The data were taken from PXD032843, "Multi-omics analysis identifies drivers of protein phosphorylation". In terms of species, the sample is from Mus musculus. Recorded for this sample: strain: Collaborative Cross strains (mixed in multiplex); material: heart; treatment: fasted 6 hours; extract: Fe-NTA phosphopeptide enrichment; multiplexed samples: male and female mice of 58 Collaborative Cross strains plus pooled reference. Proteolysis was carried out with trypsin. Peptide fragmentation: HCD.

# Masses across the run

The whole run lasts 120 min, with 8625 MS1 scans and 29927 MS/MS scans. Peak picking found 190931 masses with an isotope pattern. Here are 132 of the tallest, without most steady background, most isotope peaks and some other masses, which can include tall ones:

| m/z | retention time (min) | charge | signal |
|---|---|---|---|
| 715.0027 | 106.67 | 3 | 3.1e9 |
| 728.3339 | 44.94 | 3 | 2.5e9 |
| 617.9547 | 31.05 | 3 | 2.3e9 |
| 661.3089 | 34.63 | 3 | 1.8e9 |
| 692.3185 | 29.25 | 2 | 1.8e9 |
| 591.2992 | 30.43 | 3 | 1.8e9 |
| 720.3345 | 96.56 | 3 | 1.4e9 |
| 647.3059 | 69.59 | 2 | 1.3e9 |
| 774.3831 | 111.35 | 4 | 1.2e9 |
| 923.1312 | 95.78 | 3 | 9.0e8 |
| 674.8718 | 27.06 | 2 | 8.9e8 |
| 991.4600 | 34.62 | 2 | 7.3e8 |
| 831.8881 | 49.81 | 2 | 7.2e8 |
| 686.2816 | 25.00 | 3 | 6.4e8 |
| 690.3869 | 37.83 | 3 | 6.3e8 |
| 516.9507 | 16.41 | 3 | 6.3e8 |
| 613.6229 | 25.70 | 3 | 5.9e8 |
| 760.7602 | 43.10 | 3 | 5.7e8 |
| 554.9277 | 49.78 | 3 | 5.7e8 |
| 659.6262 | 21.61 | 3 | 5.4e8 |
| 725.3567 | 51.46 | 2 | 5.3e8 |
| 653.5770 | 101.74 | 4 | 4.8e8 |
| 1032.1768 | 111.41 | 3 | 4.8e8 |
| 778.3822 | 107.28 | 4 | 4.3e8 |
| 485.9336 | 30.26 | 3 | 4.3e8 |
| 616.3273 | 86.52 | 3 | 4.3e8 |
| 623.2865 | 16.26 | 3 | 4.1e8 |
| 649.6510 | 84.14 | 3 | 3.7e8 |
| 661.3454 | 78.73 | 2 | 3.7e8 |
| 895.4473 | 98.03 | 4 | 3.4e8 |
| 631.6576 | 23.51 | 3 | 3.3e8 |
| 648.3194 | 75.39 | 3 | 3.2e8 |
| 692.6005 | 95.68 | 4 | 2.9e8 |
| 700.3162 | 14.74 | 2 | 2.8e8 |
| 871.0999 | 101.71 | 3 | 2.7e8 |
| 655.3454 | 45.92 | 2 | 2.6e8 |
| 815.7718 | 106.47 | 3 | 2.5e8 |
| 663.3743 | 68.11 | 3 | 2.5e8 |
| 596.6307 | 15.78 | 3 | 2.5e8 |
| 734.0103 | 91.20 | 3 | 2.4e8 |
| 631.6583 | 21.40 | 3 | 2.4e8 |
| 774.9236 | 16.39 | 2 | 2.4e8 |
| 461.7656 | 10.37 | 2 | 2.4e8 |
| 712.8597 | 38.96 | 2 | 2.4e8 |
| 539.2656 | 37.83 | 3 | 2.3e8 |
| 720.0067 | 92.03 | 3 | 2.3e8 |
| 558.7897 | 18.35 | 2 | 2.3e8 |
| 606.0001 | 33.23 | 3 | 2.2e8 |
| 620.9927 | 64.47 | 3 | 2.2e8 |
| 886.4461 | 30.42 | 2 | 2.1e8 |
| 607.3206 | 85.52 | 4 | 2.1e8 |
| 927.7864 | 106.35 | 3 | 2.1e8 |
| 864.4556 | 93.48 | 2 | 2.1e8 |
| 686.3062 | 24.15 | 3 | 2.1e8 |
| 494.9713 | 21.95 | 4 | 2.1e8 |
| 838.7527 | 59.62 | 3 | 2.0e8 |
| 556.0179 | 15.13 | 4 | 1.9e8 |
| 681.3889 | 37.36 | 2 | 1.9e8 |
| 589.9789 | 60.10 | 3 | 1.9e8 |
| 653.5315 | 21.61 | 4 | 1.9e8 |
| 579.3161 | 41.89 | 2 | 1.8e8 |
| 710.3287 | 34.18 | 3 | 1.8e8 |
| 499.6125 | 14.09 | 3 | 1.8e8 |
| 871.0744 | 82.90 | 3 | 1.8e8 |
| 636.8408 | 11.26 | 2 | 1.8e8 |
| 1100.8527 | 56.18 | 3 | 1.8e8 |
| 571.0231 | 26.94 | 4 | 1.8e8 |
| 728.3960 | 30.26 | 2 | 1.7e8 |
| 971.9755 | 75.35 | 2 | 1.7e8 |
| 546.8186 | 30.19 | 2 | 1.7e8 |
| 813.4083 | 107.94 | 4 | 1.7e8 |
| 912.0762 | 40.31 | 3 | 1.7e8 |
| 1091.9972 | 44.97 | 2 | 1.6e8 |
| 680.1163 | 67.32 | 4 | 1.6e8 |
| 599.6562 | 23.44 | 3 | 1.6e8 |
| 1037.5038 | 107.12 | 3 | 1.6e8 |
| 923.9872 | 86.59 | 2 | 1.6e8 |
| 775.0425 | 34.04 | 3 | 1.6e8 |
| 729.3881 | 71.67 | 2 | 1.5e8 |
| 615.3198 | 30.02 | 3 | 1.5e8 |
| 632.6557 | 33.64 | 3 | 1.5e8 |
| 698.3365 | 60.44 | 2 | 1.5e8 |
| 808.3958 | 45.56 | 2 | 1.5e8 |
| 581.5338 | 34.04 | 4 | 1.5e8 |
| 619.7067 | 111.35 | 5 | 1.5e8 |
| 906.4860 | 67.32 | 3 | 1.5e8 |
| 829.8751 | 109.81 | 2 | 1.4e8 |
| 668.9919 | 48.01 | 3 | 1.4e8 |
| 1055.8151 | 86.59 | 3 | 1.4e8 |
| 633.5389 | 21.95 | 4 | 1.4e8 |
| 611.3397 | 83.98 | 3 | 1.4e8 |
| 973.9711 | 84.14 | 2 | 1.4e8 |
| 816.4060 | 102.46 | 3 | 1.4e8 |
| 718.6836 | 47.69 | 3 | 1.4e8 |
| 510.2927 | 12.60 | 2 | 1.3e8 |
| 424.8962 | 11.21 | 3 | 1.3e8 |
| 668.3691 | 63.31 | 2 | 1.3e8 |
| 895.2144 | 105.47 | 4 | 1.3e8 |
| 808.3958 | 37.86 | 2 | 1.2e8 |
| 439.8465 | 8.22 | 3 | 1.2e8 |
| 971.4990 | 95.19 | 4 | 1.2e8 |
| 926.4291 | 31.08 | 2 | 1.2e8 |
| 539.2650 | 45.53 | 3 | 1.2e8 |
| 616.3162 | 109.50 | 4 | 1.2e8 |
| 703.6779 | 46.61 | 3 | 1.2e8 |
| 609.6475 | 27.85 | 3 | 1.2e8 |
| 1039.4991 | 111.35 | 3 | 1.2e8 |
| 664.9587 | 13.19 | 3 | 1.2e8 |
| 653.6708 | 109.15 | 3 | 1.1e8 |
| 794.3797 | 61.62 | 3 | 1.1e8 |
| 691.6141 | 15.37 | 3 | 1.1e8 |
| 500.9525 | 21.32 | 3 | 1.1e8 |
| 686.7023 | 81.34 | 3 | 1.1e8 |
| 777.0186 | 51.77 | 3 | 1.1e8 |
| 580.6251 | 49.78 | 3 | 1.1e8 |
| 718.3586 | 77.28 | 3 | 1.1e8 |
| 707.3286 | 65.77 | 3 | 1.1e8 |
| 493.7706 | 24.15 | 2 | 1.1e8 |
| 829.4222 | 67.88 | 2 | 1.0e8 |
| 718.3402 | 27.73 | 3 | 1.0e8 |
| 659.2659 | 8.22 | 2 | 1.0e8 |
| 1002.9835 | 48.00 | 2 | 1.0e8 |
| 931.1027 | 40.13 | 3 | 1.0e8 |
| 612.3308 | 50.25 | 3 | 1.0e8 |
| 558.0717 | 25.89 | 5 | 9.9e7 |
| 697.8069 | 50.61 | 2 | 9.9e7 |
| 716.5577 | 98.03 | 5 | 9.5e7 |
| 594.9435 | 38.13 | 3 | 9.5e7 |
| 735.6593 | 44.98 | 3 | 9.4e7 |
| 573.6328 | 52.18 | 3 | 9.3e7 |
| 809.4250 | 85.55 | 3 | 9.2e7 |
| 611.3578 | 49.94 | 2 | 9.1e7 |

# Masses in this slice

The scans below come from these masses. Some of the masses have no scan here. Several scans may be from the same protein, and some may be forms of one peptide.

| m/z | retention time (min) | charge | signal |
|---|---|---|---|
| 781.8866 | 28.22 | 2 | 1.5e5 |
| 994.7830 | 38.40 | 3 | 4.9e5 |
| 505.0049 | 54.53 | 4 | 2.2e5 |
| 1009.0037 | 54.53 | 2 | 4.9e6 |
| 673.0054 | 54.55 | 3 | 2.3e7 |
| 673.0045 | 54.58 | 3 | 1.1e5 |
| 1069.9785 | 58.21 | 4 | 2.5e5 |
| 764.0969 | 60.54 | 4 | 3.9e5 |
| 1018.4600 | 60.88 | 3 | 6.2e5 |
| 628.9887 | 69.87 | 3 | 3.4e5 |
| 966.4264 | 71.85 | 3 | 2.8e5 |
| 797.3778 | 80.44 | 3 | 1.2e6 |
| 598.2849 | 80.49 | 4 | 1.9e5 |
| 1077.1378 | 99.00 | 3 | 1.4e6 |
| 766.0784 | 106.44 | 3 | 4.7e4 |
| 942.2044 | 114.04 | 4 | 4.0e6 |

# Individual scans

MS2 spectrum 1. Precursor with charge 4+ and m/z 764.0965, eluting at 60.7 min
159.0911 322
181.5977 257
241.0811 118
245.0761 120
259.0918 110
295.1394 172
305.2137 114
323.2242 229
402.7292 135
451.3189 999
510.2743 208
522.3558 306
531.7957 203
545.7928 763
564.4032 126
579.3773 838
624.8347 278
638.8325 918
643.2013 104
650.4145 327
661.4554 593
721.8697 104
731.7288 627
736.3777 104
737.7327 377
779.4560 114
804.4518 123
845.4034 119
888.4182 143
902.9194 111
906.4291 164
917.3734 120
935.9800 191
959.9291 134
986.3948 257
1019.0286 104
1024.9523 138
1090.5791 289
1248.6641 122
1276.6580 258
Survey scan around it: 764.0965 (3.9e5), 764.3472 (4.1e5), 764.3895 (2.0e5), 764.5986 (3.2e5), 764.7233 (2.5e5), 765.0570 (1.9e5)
Annotated peaks: y1 +K[TMTpro] = 451.32; y2 +A = 522.36; y3 +G = 579.38; y4 +A = 650.41; y5 +E = 779.46; b4 = 804.45; b4++ = 402.73; b6++ +QS = 510.27; b7 +A = 1090.58; b7++ = 545.79; b8 +W = 1276.66; b8++ = 638.83; b10-H3PO4++ = 721.87; b14-H3PO4++ = 959.93; a8 = 1248.66; int EE-H2O = 241.08; int ED = 245.08; int EE = 259.09; immonium W = 159.09; intact tag = 305.21
Best hit: [TMTpro]-RVEDQSAWPS[Phospho]MDDDEEEAGAK[TMTpro], 0.99

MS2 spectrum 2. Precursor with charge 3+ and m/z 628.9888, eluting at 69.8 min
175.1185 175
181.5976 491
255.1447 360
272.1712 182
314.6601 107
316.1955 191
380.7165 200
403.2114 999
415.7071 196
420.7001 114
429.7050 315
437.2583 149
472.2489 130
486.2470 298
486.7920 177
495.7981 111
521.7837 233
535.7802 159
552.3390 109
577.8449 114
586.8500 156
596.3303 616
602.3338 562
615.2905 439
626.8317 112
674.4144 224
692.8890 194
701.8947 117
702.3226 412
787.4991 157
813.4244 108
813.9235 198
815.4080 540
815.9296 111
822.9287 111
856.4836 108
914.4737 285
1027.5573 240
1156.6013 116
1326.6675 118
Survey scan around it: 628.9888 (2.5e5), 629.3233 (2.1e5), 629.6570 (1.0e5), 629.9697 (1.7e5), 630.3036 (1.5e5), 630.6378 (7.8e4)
Annotated peaks: y1 +R = 175.12; y2 +P = 272.17; y3 +M = 403.21; y5 +PD = 615.29; y6 +S = 702.32; y7 +L = 815.41; y8 +V = 914.47; y9 +L = 1027.56; y10 +E = 1156.60; b2++ +[TMTpro]-RS[Phospho] = 314.66; b4++ +TE = 429.71; b5++ +L = 486.25; b6++ +V = 535.78; y2-NH3 = 255.14; y12-H3PO4 = 1326.67; b3-H3PO4++ = 316.20; b4-H3PO4++ = 380.72; b4-H2O++ = 420.70; b5-H3PO4++ = 437.26; b6-H3PO4++ = 486.79; b8-H3PO4++ = 586.85; b8-H2O++ = 626.83; b10-H3PO4++ = 692.89; parent-H3PO4+++ = 596.33
Best hit: [TMTpro]-RS[Phospho]TELVLSPDMPR, 0.80; [TMTpro]-RST[Phospho]ELVLSPDMPR, 0.20
Same sequence; the site is what is uncertain.

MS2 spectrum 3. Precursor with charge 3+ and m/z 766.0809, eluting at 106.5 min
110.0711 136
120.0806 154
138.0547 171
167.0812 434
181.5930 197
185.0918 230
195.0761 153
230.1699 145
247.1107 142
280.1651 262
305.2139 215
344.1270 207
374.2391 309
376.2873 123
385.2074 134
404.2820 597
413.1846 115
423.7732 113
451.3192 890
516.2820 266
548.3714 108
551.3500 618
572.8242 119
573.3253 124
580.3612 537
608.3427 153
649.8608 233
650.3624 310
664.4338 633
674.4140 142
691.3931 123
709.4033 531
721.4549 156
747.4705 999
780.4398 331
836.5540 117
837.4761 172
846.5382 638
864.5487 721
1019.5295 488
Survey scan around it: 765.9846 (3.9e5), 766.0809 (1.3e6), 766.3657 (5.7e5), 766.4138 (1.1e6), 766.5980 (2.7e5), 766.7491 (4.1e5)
Annotated peaks: y1 +K[TMTpro] = 451.32; y2 +E = 580.36; y3 +E = 709.40; y4 +A = 780.44; b1 +[TMTpro]-V = 404.28; b2 +F = 551.35; b3 +L = 664.43; y3-H2O = 691.39; b4-H3PO4 = 747.47; b5-H3PO4 = 846.54; a1 = 376.29; int PS-H2O = 167.08; int PS = 185.09; int PSLS = 385.21; immonium F = 120.08; intact tag = 305.21
Best hit: [TMTpro]-VFLT[Phospho]VPSLSSTAEEK[TMTpro], 0.55; [TMTpro]-VFLTVPSLS[Phospho]STAEEK[TMTpro], 0.15; [TMTpro]-VFLTVPS[Phospho]LSSTAEEK[TMTpro], 0.15; [TMTpro]-VFLTVPSLSS[Phospho]TAEEK[TMTpro], 0.10
Same sequence; the site is what is uncertain.

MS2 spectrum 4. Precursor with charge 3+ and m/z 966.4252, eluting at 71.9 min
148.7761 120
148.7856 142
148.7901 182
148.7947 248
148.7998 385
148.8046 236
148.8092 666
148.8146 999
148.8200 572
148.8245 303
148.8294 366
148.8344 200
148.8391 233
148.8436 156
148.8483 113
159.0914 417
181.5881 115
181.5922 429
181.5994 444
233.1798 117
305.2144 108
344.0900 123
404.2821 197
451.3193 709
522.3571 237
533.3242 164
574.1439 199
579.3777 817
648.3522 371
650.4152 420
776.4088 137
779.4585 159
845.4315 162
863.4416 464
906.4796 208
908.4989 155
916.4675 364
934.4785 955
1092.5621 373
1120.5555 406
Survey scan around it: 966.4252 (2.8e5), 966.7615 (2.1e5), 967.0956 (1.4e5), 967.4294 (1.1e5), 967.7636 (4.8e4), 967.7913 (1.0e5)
Compared with scan 1, the neutral mass is about 156.10 Da lighter. The peaks in common include scan 1's y1, y2, y3, y4 and y5. Shifted by that mass: that scan's b4 to 648.35 (b3 here), b7 to 934.48 (b6 here), b8 to 1120.56 (b7 here).
Annotated peaks: y1 +K[TMTpro] = 451.32; y2 +A = 522.36; y3 +G = 579.38; y4 +A = 650.42; y5 +E = 779.46; y6 +E = 908.50; b1 +[TMTpro]-V = 404.28; b2 +E = 533.32; b3 +D = 648.35; b4 +Q = 776.41; b5 +S = 863.44; b6 +A = 934.48; b7 +W = 1120.56; b5-H2O = 845.43; b6-H2O = 916.47; a6 = 906.48; a7 = 1092.56; immonium W = 159.09; intact tag = 305.21
Best hit: [TMTpro]-VEDQSAWPS[Phospho]MDDDEEEAGAK[TMTpro], 0.99

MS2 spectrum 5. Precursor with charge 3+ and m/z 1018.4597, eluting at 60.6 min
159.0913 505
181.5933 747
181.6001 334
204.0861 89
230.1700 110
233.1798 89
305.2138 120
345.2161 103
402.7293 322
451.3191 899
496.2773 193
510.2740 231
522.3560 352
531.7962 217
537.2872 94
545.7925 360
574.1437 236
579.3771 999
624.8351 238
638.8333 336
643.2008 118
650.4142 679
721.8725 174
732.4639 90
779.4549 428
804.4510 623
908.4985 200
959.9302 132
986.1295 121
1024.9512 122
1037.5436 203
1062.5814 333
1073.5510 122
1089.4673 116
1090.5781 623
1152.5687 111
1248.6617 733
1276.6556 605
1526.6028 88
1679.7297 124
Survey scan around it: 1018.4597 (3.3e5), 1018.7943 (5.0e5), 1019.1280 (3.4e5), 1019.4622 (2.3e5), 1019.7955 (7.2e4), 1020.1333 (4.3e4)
Same neutral mass as scan 1, in a different charge state and at about the same time. The peaks in common include scan 1's b7++, b8, b8++, y1, y2, y3, y4 and y5.
Annotated peaks: y1 +K[TMTpro] = 451.32; y2 +A = 522.36; y3 +G = 579.38; y4 +A = 650.41; y5 +E = 779.45; y6 +E = 908.50; y7 +E = 1037.54; y8 +D = 1152.57; b3++ +[TMTpro]-RVE = 345.22; b4 +D = 804.45; b4++ = 402.73; b6++ +QS = 510.27; b7 +A = 1090.58; b7++ = 545.79; b8 +W = 1276.66; b8++ = 638.83; y13-H3PO4 = 1679.73; b7-NH3 = 1073.55; b10-H3PO4++ = 721.87; b14-H3PO4++ = 959.93; a7 = 1062.58; a8 = 1248.66; immonium W = 159.09; intact tag = 305.21
Best hit: [TMTpro]-RVEDQSAWPS[Phospho]MDDDEEEAGAK[TMTpro], 0.99

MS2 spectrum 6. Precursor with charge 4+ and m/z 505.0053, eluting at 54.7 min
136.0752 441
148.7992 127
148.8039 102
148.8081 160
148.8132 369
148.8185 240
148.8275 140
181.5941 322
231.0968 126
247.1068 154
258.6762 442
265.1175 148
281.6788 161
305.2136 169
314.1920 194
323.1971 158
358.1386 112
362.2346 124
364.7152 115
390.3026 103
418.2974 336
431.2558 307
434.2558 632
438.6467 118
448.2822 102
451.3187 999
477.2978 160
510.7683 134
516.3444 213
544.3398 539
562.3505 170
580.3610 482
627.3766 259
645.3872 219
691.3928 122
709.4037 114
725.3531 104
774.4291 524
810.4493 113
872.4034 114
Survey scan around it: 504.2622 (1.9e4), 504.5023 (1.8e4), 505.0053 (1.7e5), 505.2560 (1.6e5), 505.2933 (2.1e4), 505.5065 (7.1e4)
Annotated peaks: y1 +K[TMTpro] = 451.32; y2 +E = 580.36; y3 +E = 709.40; y4 +T = 810.45; b1 +[TMTpro]-G = 362.23; b5 = 872.40; y2-H2O = 562.35; y2-H2O++ = 281.68; y3-H2O = 691.39; b2-H3PO4 = 431.26; b3-H3PO4 = 544.34; b4-H3PO4 = 645.39; b4-H2O = 725.35; b5-H3PO4 = 774.43; int TE = 231.10; int YT-H2O = 247.11; int YT = 265.12; immonium Y = 136.08; intact tag = 305.21
Best hit: [TMTpro]-GS[Phospho]ITEYTATEEK[TMTpro], 0.99

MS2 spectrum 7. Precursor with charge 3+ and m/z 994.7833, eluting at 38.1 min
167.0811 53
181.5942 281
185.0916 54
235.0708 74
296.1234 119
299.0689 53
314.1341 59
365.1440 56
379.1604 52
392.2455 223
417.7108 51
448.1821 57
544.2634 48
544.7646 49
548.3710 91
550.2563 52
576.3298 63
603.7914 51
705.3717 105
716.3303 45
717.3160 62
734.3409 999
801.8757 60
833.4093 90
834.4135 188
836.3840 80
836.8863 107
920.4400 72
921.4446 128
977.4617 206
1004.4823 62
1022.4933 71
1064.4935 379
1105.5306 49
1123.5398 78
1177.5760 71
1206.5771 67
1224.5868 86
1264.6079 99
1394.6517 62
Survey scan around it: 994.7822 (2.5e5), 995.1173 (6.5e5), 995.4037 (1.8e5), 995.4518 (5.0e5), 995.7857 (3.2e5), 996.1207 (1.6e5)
Annotated peaks: y6 = 550.26; y8 +PS = 734.34; y9 +V = 833.41; y10 +S = 920.44; y11 +G = 977.46; y12 +S = 1064.49; y13 +I = 1177.58; y14 +S = 1264.61; b1 +[TMTpro]-S = 392.25; b3 +PS = 576.33; b4 +E = 705.37; b5 +E = 834.41; b6 +S = 921.44; b7 +T = 1022.49; b8 +T = 1123.54; b9 +T = 1224.59; y8-H2O = 716.33; y8-NH3 = 717.32; b7-H2O = 1004.48; b8-H2O = 1105.53; b9-H2O = 1206.58; b11-H3PO4 = 1394.65; int PS-H2O = 167.08; int PS = 185.09; int PSE-H2O = 296.12; int PSE = 314.13
Best hit: [TMTpro]-SPSEESTTTTS[Phospho]PESISGSVPSSGSSGR, 0.85; [TMTpro]-SPSEESTTTT[Phospho]SPESISGSVPSSGSSGR, 0.05
Same sequence; the site is what is uncertain.

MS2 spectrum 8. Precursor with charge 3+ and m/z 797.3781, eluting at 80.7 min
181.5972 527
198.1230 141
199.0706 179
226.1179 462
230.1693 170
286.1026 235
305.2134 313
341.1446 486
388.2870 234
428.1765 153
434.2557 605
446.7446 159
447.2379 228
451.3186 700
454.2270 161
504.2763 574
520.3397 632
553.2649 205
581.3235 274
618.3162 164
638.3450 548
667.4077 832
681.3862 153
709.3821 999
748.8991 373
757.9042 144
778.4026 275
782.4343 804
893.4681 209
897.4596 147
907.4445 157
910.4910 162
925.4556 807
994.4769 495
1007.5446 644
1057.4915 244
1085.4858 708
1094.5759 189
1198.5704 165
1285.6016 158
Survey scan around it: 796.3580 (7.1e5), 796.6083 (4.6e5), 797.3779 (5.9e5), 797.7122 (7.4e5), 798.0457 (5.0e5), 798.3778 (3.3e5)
Annotated peaks: y1 +K[TMTpro] = 451.32; y2 +S[Phospho] = 618.32; y6++ = 553.26; b1 +[TMTpro]-E = 434.26; b2 +F = 581.32; b3 +G = 638.35; b4 +A = 709.38; b6 +SE = 925.46; b7 +C[Carbamidomethyl] = 1085.49; b8 +I = 1198.57; b9 +S = 1285.60; y2-H3PO4 = 520.34; y3-H3PO4 = 667.41; y4-H3PO4 = 782.43; y5-H3PO4 = 910.49; y6-H3PO4 = 1007.54; y6-H3PO4++ = 504.28; y7-H3PO4 = 1094.58; b5-H2O = 778.40; b6-H2O = 907.44; a4 = 681.39; a6 = 897.46; a7 = 1057.49; int PQ-CO = 198.12; int PQ = 226.12; int PQD = 341.14; int SPQD = 428.18; intact tag = 305.21
Best hit: [TMTpro]-EFGASEC[Carbamidomethyl]ISPQDFS[Phospho]K[TMTpro], 0.99

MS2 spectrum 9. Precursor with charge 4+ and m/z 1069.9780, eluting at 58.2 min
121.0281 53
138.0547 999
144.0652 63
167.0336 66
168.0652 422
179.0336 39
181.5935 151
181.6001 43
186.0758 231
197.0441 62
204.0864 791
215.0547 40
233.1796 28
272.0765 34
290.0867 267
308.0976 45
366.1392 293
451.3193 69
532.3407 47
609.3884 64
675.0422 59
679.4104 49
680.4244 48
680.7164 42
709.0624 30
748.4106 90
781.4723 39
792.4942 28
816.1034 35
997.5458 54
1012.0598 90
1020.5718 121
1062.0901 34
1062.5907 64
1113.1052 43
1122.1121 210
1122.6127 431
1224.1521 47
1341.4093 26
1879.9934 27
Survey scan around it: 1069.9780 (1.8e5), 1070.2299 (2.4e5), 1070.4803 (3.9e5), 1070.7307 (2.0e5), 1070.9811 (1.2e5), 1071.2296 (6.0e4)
Annotated peaks: y1 +K[TMTpro] = 451.32; y3 +SA = 609.39; y4 +A = 680.42; y5 +T = 781.47; y7 +SE = 997.55; b2 +[TMTpro]-NL = 532.34; b3 +F = 679.41; b4 +L = 792.49; HexNAc fragment oxonium = 138.05; HexNAc fragment oxonium = 144.07; HexNAc-2H2O oxonium = 168.07; HexNAc-H2O oxonium = 186.08; HexNAc oxonium = 204.09; NeuGc-H2O oxonium = 290.09; NeuGc oxonium = 308.10; HexHexNAc oxonium = 366.14; Y0+++ = 680.72; Y1+++ = 748.41; Y2+++ = 816.10; Y0++ = 1020.57; Y1++ = 1122.11; Y1++ isotope = 1122.61
Best hit: [TMTpro]-NLFLN[Glycan:HexNAc4Hex5NeuGc2]HSETASAK[TMTpro], 0.90

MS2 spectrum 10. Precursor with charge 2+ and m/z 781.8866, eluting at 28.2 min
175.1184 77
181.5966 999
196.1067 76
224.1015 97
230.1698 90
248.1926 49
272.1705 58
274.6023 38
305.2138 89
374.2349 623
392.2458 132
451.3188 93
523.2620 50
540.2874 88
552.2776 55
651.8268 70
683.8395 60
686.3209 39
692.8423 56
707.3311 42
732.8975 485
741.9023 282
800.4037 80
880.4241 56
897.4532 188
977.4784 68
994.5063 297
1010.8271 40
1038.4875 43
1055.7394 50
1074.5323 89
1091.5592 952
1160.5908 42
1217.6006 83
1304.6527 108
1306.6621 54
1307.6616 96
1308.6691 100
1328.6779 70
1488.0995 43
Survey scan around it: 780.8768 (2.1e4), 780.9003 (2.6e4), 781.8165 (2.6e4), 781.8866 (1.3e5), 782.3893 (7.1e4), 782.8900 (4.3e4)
Annotated peaks: y1 +R = 175.12; y2 +P = 272.17; y5 +PGN = 540.29; y7 +PY = 800.40; y8 +P = 897.45; y9 +P = 994.51; y10 +P = 1091.56; y5-NH3 = 523.26; y6-NH3 = 686.32; y8-NH3 = 880.42; y9-NH3 = 977.48; y10-NH3 = 1074.53; parent-H3PO4++ = 732.90; int PPPPY = 552.28; intact tag = 305.21
Best hit: [TMTpro]-S[Phospho]PPPPYPGNPR, 0.99

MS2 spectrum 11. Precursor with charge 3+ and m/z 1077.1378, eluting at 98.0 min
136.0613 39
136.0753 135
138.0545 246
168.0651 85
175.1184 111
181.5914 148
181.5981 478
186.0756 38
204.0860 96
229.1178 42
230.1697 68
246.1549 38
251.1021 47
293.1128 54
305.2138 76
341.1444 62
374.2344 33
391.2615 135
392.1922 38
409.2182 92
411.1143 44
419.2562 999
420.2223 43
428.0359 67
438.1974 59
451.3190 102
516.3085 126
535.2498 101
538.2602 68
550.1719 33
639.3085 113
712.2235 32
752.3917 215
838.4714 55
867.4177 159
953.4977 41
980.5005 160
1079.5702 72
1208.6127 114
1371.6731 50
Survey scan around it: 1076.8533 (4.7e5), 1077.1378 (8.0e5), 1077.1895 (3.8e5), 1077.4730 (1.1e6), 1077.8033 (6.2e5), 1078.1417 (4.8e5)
Annotated peaks: y1 +R = 175.12; y2 +A = 246.15; y3 +Y = 409.22; y4 +E = 538.26; y5 +T = 639.31; y6 +L = 752.39; y7 +D = 867.42; y8 +L = 980.50; y9 +V = 1079.57; y10 +E = 1208.61; y11 +Y = 1371.67; b1 +[TMTpro]-N = 419.26; b2 +P = 516.31; b5 +PPQ = 838.47; b6 +D = 953.50; y3-NH3 = 392.19; a1 = 391.26; int EV = 229.12; int YE = 293.11; int PQD = 341.14; int PPPQ = 420.22; int PPQD = 438.20; int PPPQD = 535.25; immonium Y = 136.08; intact tag = 305.21
Best hit: [TMTpro]-NPPPQDYESDDES[Phospho]YEVLDLTEYAR, 0.40; [TMTpro]-NPPPQDYES[Phospho]DDESYEVLDLTEYAR, 0.30; [TMTpro]-NPPPQDY[Phospho]ESDDESYEVLDLTEYAR, 0.25
Same sequence; the site is what is uncertain.

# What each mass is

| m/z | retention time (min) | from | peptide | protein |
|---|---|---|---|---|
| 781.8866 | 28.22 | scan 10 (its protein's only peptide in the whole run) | [TMTpro]-S[Phospho]PPPPYPGNPR | Cyyr1 (rests on one peptide) |
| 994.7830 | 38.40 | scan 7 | [TMTpro]-SPSEESTTTTS[Phospho]PESISGSVPSSGSSGR (site uncertain) | Rad23a |
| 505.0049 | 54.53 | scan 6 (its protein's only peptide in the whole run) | [TMTpro]-GS[Phospho]ITEYTATEEK[TMTpro] | Bnip2 (rests on one peptide) |
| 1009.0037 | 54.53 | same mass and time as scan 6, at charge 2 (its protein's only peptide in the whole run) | [TMTpro]-GS[Phospho]ITEYTATEEK[TMTpro] | Bnip2 (rests on one peptide) |
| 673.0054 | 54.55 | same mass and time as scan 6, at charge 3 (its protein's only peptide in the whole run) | [TMTpro]-GS[Phospho]ITEYTATEEK[TMTpro] | Bnip2 (rests on one peptide) |
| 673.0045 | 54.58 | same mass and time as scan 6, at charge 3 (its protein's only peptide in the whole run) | [TMTpro]-GS[Phospho]ITEYTATEEK[TMTpro] | Bnip2 (rests on one peptide) |
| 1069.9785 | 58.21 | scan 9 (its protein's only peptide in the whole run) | [TMTpro]-NLFLN[Glycan:HexNAc4Hex5NeuGc2]HSETASAK[TMTpro] | Hp (rests on one peptide) |
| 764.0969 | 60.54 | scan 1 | [TMTpro]-RVEDQSAWPS[Phospho]MDDDEEEAGAK[TMTpro] | Tmem115 |
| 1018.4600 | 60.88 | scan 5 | [TMTpro]-RVEDQSAWPS[Phospho]MDDDEEEAGAK[TMTpro] | Tmem115 |
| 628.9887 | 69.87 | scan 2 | [TMTpro]-RS[Phospho]TELVLSPDMPR (site uncertain) | Rb1cc1 |
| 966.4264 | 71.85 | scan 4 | [TMTpro]-VEDQSAWPS[Phospho]MDDDEEEAGAK[TMTpro] | Tmem115 |
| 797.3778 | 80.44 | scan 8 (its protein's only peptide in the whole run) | [TMTpro]-EFGASEC[Carbamidomethyl]ISPQDFS[Phospho]K[TMTpro] | Adh5 (rests on one peptide) |
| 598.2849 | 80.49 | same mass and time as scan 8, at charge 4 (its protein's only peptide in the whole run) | [TMTpro]-EFGASEC[Carbamidomethyl]ISPQDFS[Phospho]K[TMTpro] | Adh5 (rests on one peptide) |
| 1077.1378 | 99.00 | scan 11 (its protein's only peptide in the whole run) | [TMTpro]-NPPPQDYESDDES[Phospho]YEVLDLTEYAR (site uncertain) | Fundc1 (rests on one peptide) |
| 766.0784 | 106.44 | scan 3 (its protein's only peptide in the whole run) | [TMTpro]-VFLT[Phospho]VPSLSSTAEEK[TMTpro] (site uncertain) | Lama4 (rests on one peptide) |
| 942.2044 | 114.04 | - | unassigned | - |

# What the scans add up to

- Scans 1, 4 and 5: 2 peptides of Transmembrane protein 115 (Tmem115, Q9WUH1). These scans cover residues 297-317 of its 350 residues.